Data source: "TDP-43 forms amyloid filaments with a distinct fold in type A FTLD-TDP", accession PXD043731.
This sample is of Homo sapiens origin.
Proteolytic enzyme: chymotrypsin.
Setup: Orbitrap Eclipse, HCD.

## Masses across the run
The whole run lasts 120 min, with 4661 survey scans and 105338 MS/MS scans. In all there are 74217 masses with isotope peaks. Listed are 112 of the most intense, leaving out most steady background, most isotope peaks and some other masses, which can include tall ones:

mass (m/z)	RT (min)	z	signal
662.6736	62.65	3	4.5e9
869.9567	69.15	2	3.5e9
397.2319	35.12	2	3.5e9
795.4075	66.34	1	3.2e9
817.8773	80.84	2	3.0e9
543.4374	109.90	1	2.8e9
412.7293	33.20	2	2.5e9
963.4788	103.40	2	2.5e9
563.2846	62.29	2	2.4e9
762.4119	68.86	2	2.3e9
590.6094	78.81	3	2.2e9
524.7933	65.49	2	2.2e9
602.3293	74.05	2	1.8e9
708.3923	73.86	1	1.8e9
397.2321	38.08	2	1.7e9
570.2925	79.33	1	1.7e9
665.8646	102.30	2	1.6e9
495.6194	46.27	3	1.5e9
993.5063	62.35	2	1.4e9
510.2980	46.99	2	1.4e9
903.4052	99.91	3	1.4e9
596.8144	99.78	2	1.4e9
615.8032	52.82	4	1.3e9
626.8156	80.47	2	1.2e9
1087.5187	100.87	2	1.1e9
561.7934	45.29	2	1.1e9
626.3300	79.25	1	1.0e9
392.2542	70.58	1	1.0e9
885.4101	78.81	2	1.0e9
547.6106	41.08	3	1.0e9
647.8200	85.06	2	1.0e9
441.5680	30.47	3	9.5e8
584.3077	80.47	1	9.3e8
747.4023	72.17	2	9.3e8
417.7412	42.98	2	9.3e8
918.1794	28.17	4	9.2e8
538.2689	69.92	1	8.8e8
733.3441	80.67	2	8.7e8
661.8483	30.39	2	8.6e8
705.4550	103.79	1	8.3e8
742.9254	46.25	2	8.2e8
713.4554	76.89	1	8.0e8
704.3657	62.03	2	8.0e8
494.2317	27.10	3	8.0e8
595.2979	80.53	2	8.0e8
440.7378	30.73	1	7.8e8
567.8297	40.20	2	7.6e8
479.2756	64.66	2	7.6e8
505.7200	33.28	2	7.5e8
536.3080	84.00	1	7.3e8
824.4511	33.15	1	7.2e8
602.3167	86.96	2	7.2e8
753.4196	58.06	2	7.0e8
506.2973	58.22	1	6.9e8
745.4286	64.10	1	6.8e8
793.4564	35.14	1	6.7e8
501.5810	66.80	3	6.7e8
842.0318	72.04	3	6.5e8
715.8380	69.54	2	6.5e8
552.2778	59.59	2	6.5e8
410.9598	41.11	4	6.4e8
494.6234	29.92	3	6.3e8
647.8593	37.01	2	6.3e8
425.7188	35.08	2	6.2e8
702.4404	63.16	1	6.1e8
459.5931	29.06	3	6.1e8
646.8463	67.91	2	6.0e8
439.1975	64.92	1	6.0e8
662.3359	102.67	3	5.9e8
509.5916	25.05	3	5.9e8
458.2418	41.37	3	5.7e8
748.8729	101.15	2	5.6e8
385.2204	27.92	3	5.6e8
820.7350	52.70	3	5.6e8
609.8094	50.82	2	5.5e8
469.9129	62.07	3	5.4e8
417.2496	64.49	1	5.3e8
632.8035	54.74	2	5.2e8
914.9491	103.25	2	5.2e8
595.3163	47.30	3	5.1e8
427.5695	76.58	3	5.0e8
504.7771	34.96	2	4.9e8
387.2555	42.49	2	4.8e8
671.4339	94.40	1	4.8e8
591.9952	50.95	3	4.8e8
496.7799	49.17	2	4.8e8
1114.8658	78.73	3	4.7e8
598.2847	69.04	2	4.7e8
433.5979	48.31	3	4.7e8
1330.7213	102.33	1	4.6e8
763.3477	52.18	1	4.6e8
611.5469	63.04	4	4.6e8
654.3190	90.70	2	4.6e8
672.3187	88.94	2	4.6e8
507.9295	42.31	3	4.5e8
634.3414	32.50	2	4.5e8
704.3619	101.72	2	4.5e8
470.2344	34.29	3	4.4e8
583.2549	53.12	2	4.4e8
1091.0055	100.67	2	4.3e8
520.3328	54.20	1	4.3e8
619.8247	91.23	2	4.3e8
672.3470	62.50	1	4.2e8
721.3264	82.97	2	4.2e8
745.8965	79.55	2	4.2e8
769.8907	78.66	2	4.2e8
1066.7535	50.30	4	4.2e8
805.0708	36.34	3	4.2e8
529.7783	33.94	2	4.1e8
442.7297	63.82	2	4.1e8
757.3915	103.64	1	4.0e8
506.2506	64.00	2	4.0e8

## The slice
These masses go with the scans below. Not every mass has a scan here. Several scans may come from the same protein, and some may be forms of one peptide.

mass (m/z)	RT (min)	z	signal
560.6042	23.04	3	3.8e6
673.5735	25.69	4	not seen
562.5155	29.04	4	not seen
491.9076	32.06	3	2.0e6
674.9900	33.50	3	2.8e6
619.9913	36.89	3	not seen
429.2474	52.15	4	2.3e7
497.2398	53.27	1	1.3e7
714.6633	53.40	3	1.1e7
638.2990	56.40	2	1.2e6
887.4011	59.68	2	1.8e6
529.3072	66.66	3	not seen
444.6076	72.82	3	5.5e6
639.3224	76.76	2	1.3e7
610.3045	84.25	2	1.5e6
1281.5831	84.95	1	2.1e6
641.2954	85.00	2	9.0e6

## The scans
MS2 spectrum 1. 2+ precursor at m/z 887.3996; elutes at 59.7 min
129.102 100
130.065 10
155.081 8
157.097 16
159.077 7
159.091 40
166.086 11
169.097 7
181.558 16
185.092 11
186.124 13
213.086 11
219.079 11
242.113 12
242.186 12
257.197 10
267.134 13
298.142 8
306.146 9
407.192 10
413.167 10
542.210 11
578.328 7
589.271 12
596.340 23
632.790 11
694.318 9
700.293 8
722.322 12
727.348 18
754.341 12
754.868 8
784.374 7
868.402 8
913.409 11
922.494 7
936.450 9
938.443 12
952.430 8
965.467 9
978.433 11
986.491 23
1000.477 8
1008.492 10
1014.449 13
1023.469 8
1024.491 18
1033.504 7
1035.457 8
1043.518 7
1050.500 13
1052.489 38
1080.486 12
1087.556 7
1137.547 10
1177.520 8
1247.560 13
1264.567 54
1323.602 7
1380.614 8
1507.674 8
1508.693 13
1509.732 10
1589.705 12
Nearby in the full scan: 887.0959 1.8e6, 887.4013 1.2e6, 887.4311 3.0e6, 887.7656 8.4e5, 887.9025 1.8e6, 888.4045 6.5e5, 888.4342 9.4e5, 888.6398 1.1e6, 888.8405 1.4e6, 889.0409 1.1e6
Candidate sequences: {"SPGSGNARPNNPDWGTF": "firm"}
Annotated peaks: 157.097: a_2, 159.091: Imm-W, 166.086: y_1, 185.092: b_2, 242.113: b_3, 267.134: y_2, 306.146: y_3-H2O, 632.790: b_13++, 722.322: y_6, 727.348: b_8, 754.341: b_15++, 938.443: b_10, 1024.491: a_11, 1035.457: b_11-NH3, 1052.489: b_11, 1264.567: b_13, 1507.674: b_15, 1589.705: y_15

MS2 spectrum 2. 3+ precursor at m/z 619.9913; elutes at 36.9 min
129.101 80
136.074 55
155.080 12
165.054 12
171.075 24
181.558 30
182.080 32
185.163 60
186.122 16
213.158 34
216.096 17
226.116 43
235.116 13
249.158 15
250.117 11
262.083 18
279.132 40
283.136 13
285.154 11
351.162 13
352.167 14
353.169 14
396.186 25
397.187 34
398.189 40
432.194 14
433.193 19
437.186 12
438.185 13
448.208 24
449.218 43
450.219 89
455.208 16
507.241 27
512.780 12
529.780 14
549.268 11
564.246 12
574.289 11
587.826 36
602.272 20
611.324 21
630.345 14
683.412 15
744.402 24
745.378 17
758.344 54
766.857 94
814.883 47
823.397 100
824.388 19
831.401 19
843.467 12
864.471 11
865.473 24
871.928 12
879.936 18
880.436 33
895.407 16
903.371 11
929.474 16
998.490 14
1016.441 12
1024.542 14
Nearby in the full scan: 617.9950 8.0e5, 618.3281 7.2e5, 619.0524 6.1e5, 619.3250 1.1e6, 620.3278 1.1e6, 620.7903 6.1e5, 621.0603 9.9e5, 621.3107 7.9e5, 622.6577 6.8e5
Candidate sequences: {"VLIGGC[Carbamidomethyl]RNKDDELRVN": "good"}
Annotated peaks: 185.163: a_2, 213.158: b_2, 549.268: y_14+++, 630.345: y_5, 745.378: y_6, 758.344: y_13-NH3++, 766.857: y_13++, 814.883: y_14-NH3++, 823.397: y_14++, 879.936: y_15++, 880.436: y_15++ M+1, 929.474: precursor++

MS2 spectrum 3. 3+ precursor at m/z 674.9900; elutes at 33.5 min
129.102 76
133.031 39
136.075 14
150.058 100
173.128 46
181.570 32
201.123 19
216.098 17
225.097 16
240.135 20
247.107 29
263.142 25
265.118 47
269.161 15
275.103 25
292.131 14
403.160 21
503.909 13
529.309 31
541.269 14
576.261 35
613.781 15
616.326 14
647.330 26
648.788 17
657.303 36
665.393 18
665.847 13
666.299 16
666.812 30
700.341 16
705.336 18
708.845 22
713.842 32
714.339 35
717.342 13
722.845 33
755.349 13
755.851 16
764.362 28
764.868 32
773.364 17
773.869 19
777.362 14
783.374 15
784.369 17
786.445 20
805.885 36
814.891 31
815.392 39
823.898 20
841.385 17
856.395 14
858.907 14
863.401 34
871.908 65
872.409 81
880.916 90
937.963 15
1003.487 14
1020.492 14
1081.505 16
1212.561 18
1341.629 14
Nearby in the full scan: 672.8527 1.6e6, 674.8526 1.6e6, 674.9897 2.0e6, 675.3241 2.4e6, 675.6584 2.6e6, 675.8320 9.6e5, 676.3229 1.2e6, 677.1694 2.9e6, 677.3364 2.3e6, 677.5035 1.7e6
Candidate sequences: {"EYQKNNKDSHSLTTNIM": "firm"}
Annotated peaks: 136.075: Imm-Y, 150.058: y_1, 173.128: internal SL-CO, 201.123: internal SL, 216.098: internal TN, 225.097: internal SH, 263.142: y_2, 265.118: a_2, 275.103: b_2-H2O, 292.131: internal YQ, 403.160: b_3-H2O, 613.781: b_10-H2O++, 657.303: b_11-H2O++, 666.299: b_11++, 713.842: b_12-H2O++, 714.339: b_12-NH3++, 722.845: b_12++, 764.362: b_13-H2O++, 764.868: b_13-NH3++, 773.364: b_13++, 773.869: b_13++ M+1, 777.362: b_6, 814.891: b_14-H2O++, 815.392: b_14-NH3++, 823.898: b_14++, 871.908: b_15-H2O++, 872.409: b_15-NH3++, 880.916: b_15++, 1003.487: y_9, 1020.492: b_8

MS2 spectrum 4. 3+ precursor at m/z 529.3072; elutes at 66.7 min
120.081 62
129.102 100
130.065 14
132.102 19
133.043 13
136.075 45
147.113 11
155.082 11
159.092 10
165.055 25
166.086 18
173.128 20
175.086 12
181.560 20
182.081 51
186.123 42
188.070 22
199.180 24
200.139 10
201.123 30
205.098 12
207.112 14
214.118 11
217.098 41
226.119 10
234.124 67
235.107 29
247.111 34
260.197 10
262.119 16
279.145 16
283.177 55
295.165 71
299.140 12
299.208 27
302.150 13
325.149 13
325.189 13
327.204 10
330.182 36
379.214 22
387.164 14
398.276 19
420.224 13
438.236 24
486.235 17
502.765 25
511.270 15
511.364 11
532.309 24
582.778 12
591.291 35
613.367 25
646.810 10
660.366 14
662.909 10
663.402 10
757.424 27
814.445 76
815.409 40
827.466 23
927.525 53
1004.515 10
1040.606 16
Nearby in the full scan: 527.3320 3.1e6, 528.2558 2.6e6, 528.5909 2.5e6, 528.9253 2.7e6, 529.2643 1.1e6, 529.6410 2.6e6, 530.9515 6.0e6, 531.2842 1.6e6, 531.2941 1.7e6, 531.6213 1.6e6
Candidate sequences: {"NFVGKILGPQGNTIK": "firm"}
Annotated peaks: 120.081: Imm-F, 129.102: y_1-H2O, 147.113: y_1, 234.124: a_2, 260.197: y_2, 262.119: b_2, 299.208: internal GKI, 379.214: y_7++, 398.276: internal VGKI, 532.309: y_5, 613.367: y_12++, 660.366: y_6, 757.424: y_7, 814.445: y_8, 927.525: y_9, 1040.606: y_10

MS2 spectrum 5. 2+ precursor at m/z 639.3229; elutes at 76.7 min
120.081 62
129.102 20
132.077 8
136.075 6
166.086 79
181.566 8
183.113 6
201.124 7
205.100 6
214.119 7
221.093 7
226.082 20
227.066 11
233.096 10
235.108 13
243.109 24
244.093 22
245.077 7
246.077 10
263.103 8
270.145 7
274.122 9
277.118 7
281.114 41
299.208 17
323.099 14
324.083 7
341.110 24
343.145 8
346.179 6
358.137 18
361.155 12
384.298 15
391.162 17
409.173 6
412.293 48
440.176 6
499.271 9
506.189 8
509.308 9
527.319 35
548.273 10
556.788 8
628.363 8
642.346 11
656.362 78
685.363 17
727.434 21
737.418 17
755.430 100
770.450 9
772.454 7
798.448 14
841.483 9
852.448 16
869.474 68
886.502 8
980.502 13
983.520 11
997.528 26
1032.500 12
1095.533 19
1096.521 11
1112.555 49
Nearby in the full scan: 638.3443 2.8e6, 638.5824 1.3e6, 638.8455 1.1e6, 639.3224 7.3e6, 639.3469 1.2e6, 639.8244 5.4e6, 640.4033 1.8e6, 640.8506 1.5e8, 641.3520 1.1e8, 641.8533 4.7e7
Candidate sequences: {"KGLIDEVNQDF": "firm"}
Annotated peaks: 120.081: Imm-F, 166.086: y_1, 214.119: internal VN, 227.066: internal DE-H2O, 243.109: internal NQ, 244.093: internal QD, 245.077: internal DE, 263.103: y_2-H2O, 281.114: y_2, 299.208: b_3, 358.137: internal NQD, 384.298: a_4, 391.162: y_3-H2O, 409.173: y_3, 412.293: b_4, 499.271: b_9++, 506.189: y_4-NH3, 509.308: b_5-H2O, 527.319: b_5, 548.273: b_10-NH3++, 556.788: b_10++, 628.363: a_6, 656.362: b_6, 727.434: a_7, 737.418: b_7-H2O, 755.430: b_7, 841.483: a_8, 852.448: b_8-NH3, 869.474: b_8, 980.502: b_9-NH3, 997.528: b_9, 1095.533: b_10-NH3, 1112.555: b_10

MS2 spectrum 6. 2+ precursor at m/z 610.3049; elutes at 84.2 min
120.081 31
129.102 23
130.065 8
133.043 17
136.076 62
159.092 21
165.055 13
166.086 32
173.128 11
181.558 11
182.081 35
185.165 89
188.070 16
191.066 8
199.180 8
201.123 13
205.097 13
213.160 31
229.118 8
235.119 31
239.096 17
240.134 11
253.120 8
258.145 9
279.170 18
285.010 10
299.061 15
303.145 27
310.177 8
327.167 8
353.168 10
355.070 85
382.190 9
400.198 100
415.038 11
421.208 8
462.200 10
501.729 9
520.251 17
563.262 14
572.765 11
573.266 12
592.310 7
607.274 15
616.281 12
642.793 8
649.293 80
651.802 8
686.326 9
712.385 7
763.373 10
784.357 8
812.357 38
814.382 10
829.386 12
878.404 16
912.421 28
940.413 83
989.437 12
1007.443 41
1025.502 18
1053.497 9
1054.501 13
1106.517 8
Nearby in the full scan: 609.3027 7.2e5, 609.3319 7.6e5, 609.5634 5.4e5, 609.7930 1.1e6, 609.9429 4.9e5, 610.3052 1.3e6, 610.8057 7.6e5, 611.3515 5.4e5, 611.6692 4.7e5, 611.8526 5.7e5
Candidate sequences: {"LVEDSLYPHF": "firm"}
Annotated peaks: 120.081: Imm-F, 136.076: Imm-Y, 166.086: y_1, 185.165: a_2, 213.160: b_2, 303.145: y_2, 382.190: y_6++, 400.198: y_3, 563.262: y_4, 763.373: y_6, 878.404: y_7, 989.437: y_8-H2O, 1007.443: y_8, 1106.517: y_9

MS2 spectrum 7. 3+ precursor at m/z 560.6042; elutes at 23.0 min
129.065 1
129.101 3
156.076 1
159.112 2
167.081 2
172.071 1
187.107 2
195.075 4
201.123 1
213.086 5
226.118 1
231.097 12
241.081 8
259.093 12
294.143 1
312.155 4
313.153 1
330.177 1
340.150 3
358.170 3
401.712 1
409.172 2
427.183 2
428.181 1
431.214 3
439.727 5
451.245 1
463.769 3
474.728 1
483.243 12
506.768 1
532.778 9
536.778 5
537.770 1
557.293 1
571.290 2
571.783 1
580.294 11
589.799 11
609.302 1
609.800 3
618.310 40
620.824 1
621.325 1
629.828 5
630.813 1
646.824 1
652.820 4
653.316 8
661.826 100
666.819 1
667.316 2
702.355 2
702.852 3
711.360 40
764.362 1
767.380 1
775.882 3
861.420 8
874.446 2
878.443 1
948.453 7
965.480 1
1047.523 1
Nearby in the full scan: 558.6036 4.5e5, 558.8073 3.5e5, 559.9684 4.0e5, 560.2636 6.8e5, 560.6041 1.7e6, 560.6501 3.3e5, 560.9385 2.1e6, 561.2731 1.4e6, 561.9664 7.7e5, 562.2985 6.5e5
Candidate sequences: {"EEVSGNVSPGTRREY": "firm"}
Annotated peaks: 159.112: internal VS-CO, 172.071: internal GN, 187.107: internal VS, 231.097: a_2, 241.081: b_2-H2O, 259.093: b_2, 340.150: b_3-H2O, 358.170: internal VSGN, 427.183: b_4-H2O, 431.214: y_7-NH3++, 439.727: y_7++, 474.728: y_8-NH3++, 483.243: y_8++, 532.778: y_9++, 589.799: y_10++, 609.302: y_11-H2O++, 609.800: y_11-NH3++, 618.310: y_11++, 652.820: y_12-H2O++, 653.316: y_12-NH3++, 661.826: y_12++, 702.355: y_13-H2O++, 702.852: y_13-NH3++, 711.360: y_13++, 764.362: y_6-NH3, 775.882: y_14++, 861.420: y_7-NH3, 878.443: y_7, 948.453: y_8-NH3, 965.480: y_8, 1047.523: y_9-NH3

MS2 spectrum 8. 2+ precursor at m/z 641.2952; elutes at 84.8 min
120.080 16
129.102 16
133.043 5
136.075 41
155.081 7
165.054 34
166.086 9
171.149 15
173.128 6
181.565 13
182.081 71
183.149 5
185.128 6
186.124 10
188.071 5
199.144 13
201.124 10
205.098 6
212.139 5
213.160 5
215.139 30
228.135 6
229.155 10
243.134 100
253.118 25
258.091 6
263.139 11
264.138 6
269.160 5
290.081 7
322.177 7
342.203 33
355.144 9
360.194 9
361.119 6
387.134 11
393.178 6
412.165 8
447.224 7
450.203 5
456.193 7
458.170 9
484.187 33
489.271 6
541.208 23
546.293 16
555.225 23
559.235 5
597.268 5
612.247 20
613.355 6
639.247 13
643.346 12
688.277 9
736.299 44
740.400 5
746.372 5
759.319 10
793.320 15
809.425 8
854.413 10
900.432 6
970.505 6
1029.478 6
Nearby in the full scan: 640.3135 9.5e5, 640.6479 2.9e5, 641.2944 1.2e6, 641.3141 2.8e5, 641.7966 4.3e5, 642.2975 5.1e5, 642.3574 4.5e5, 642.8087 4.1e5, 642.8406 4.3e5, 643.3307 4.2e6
Candidate sequences: {"IEVFGPPC[Carbamidomethyl]EAY": "firm"}
Annotated peaks: 120.080: Imm-F, 133.043: Imm-C(cam), 136.075: Imm-Y, 155.081: internal GP, 182.081: y_1, 205.098: internal FG, 215.139: a_2, 243.134: b_2, 253.118: y_2, 258.091: internal PC[Carbamidomethyl], 290.081: internal C[Carbamidomethyl]E, 342.203: b_3, 355.144: internal PPC[Carbamidomethyl], 361.119: internal C[Carbamidomethyl]EA, 387.134: internal PC[Carbamidomethyl]E, 412.165: internal GPPC[Carbamidomethyl], 458.170: internal PC[Carbamidomethyl]EA, 484.187: internal PPC[Carbamidomethyl]E, 489.271: b_4, 546.293: b_5, 555.225: internal PPC[Carbamidomethyl]EA, 639.247: y_5, 643.346: b_6, 736.299: y_6, 740.400: b_7, 793.320: y_7, 900.432: b_8, 1029.478: b_9

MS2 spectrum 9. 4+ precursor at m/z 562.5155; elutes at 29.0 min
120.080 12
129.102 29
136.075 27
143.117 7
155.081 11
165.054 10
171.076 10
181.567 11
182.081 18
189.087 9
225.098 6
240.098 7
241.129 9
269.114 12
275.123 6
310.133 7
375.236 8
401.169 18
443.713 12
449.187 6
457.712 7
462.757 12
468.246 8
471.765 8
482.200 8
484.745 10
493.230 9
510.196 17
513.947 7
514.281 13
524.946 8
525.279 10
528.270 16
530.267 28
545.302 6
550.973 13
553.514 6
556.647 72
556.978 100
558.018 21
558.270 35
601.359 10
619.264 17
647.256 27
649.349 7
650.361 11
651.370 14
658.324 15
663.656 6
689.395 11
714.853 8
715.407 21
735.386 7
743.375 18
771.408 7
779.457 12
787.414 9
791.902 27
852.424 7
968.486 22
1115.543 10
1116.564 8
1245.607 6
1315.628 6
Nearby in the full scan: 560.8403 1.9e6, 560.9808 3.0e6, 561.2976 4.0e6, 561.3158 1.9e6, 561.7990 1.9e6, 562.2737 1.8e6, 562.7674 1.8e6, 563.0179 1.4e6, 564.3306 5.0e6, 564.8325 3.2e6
Candidate sequences: {"ESSSHHPGIAEFPSRGKSSSY": "good"}
Annotated peaks: 120.080: Imm-F, 136.075: Imm-Y, 182.081: y_1, 189.087: a_2, 269.114: y_2, 401.169: b_8-H2O++, 449.187: internal SSHH, 457.712: b_9-H2O++, 468.246: internal PGIAE, 484.745: y_9++, 493.230: b_10-H2O++, 510.196: b_5-H2O, 528.270: y_15+++, 558.018: precursor-H2O++++, 558.270: y_10++, 647.256: b_6-H2O, 658.324: y_12++, 714.853: y_13++, 743.375: y_14++, 791.902: y_15++, 968.486: y_9, 1115.543: y_10, 1315.628: y_12

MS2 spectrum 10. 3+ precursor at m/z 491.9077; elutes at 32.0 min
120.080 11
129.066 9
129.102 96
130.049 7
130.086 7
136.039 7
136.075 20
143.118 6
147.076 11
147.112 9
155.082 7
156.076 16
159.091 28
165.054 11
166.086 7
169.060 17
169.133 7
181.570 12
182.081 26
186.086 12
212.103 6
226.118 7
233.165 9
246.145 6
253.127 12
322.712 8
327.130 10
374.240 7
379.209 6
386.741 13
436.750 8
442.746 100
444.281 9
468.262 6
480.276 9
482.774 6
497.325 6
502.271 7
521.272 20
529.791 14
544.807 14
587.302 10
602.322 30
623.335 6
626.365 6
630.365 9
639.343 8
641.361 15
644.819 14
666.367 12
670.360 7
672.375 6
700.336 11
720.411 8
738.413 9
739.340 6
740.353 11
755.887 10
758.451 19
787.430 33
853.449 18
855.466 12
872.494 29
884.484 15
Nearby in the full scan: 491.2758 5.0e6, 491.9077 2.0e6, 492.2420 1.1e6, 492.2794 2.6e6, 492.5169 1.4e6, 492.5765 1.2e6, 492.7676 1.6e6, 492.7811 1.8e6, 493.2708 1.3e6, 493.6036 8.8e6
Candidate sequences: {"GQDDWNGTRPSLK": "firm"}
Annotated peaks: 129.102: y_1-H2O, 130.086: y_1-NH3, 147.112: y_1, 159.091: Imm-W, 169.060: b_2-NH3, 186.086: b_2, 436.750: y_8++, 444.281: y_4, 521.272: y_9-NH3++, 529.791: y_9++, 587.302: y_10++, 644.819: y_11++, 700.336: y_12-NH3++, 758.451: y_7, 855.466: y_8-NH3, 872.494: y_8

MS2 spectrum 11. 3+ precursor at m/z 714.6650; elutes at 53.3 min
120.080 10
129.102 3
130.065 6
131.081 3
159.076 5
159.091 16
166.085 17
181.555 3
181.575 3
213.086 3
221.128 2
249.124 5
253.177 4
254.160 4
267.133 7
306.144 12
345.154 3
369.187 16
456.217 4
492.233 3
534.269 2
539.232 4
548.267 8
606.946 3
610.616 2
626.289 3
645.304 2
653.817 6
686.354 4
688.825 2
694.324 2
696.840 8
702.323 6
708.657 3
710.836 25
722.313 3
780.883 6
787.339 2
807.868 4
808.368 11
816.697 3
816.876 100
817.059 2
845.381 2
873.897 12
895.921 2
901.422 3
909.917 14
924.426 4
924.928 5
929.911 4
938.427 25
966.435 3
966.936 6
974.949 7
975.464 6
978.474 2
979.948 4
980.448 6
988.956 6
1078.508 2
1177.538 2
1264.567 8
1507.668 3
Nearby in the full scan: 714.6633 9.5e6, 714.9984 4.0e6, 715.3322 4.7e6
Compared with scan 1, this peptide measures about 368.19 Da heavier. The peaks in common include that scan's y_1, y_2 and y_6. Shifted by that mass, divided by the ion's charge: scan 1's b_13++ to 816.876 (b_16++ here), b_15++ to 938.427 (b_18++ here).
Candidate sequences: {"RPDSPGSGNARPNNPDWGTF": "firm"}
Annotated peaks: 120.080: Imm-F, 131.081: internal GT-CO, 159.076: internal GT, 159.091: Imm-W, 166.085: y_1, 213.086: internal PD, 249.124: y_2-H2O, 254.160: b_2, 267.133: y_2, 306.144: y_3-H2O, 345.154: internal WGT, 369.187: b_3, 456.217: b_4, 548.267: b_11++, 645.304: b_13-NH3++, 653.817: b_13++, 702.323: b_14-NH3++, 708.657: precursor-H2O+++, 710.836: b_14++, 722.313: y_6, 807.868: b_16-H2O++, 808.368: b_16-NH3++, 816.876: b_16++, 909.917: b_17++, 929.911: b_18-NH3++, 938.427: b_18++, 979.948: b_19-H2O++, 980.448: b_19-H2O++ M+1, 988.956: b_19++, 1078.508: b_11-NH3

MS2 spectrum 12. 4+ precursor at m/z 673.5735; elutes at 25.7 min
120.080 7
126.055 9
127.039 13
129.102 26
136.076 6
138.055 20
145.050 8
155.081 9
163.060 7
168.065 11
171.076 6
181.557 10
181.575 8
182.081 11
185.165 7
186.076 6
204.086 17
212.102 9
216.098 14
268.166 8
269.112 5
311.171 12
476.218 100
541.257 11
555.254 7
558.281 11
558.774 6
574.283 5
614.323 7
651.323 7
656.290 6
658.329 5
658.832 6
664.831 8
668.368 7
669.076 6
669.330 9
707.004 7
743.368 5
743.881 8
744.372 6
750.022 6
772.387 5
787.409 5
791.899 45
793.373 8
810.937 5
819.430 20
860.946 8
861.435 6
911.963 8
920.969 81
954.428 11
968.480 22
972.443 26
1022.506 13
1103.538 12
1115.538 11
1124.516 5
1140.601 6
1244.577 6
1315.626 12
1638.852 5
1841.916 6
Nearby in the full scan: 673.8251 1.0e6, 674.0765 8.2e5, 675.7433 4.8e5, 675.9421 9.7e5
Against scan 9, this peptide measures about 444.23 Da heavier. Shared peaks include scan 9's y_2, y_9, y_10, y_10++, y_12, y_12++, y_14++ and y_15++.
Candidate sequences: {"TNTKESSSHHPGIAEFPSRGKSSSY": "good"}
Annotated peaks: 120.080: Imm-F, 136.076: Imm-Y, 182.081: y_1, 216.098: b_2, 268.166: internal PGI, 269.112: y_2, 555.254: b_10++, 558.281: y_10++, 574.283: b_5, 658.329: y_12++, 658.832: y_12++ M+1, 669.076: precursor-H2O++++, 669.330: precursor-NH3++++, 743.368: y_14++, 791.899: y_15++, 954.428: b_9-H2O, 968.480: y_9, 972.443: b_9, 1115.538: y_10, 1244.577: y_11, 1315.626: y_12

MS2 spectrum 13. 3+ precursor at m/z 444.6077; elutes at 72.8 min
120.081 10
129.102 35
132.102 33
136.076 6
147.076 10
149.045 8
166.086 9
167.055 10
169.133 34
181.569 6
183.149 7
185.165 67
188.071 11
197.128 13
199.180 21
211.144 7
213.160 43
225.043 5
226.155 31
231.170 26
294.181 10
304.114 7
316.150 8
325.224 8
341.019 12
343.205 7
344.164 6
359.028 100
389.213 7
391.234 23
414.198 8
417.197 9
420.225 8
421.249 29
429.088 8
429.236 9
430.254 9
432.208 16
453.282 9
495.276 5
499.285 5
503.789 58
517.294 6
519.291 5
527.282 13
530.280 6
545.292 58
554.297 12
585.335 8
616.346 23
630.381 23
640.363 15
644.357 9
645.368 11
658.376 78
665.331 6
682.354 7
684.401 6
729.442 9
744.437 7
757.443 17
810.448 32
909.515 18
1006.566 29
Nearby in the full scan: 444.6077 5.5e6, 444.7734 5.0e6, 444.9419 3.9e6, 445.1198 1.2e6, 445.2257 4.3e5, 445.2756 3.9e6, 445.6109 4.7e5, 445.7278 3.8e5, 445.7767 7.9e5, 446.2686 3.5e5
Candidate sequences: {"VLIPVKQYPKF": "firm"}
Annotated peaks: 120.081: Imm-F, 136.076: Imm-Y, 166.086: y_1, 185.165: a_2, 213.160: b_2, 294.181: y_2, 325.224: internal PVK, 391.234: y_3, 420.225: internal KQY, 453.282: internal PVKQ, 495.276: y_8-NH3++, 503.789: y_8++, 519.291: internal VKQY, 554.297: y_4, 616.346: internal PVKQY, 665.331: y_5-NH3, 682.354: y_5, 810.448: y_6, 909.515: y_7, 1006.566: y_8

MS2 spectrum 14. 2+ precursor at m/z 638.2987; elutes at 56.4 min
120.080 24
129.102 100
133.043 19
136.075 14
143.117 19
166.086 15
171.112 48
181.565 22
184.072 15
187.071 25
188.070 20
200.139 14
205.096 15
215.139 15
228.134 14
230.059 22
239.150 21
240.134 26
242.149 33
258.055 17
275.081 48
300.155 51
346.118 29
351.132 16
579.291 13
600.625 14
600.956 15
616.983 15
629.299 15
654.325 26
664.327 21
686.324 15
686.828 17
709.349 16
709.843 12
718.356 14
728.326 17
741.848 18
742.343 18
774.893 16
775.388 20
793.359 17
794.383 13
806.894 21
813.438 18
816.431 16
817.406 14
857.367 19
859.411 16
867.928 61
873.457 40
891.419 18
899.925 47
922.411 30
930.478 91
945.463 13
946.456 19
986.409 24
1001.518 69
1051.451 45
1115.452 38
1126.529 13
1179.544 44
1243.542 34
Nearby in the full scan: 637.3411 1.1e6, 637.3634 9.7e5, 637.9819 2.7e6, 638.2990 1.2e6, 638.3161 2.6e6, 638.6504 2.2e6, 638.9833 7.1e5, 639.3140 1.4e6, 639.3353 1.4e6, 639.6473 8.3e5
Candidate sequences: {"C[Carbamidomethyl]NAGGGGERVLW": "good"}
Annotated peaks: 133.043: a_1, 205.096: y_1, 258.055: b_2-NH3, 275.081: b_2, 346.118: b_3, 629.299: precursor-H2O++, 816.431: y_7, 873.457: y_8, 930.478: y_9, 1001.518: y_10
Apparently also in the isolation window: LGELQKKEEEMRQM[Oxidation]F (3+), giving 166.086: y_1, 171.112: b_2, 300.155: b_3, 728.326: y_5, 857.367: y_6, 986.409: y_7, 1115.452: y_8, 1243.542: y_9

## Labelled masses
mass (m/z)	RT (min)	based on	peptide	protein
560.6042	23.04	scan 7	EEVSGNVSPGTRREY	FGA
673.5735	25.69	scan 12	TNTKESSSHHPGIAEFPSRGKSSSY	FGA
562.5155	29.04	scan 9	ESSSHHPGIAEFPSRGKSSSY	FGA
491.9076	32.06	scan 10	GQDDWNGTRPSLK	KHDRBS1
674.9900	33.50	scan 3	EYQKNNKDSHSLTTNIM	FGA
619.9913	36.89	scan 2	VLIGGC[Carbamidomethyl]RNKDDELRVN	ALG11
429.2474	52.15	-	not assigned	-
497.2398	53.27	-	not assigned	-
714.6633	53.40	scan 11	RPDSPGSGNARPNNPDWGTF	FGA
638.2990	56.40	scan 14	C[Carbamidomethyl]NAGGGGERVLW	ALG11
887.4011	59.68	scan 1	SPGSGNARPNNPDWGTF	FGA
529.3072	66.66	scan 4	NFVGKILGPQGNTIK	KHDRBS1
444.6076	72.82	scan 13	VLIPVKQYPKF	KHDRBS1 (or a close relative)
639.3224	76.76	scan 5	KGLIDEVNQDF	FGA
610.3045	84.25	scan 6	LVEDSLYPHF	ALG11
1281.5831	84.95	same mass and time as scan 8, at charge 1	IEVFGPPC[Carbamidomethyl]EAY	KHDRBS1
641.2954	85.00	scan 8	IEVFGPPC[Carbamidomethyl]EAY	KHDRBS1

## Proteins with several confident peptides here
- Scans 1, 3, 5, 7, 9, 11 and 12: 7 peptides of Fibrinogen alpha chain (FGA, P02671). These scans cover residues 71-81, 94-110, 394-428 and 555-579 of its 866 residues.
- Scans 2, 6 and 14: 3 peptides of GDP-Man:Man(3)GlcNAc(2)-PP-Dol alpha-1,2-mannosyltransferase (ALG11, Q2TAA5). These scans cover residues 72-83, 138-147 and 340-355 of its 492 residues.
- Scans 4, 8, 10 and 13: 4 peptides of KH domain-containing, RNA-binding, signal transduction-associated protein 1 (KHDRBS1, Q07666). These scans cover residues 160-185, 231-241 and 412-424 of its 443 residues. 1 of the peptides could also come from a close relative.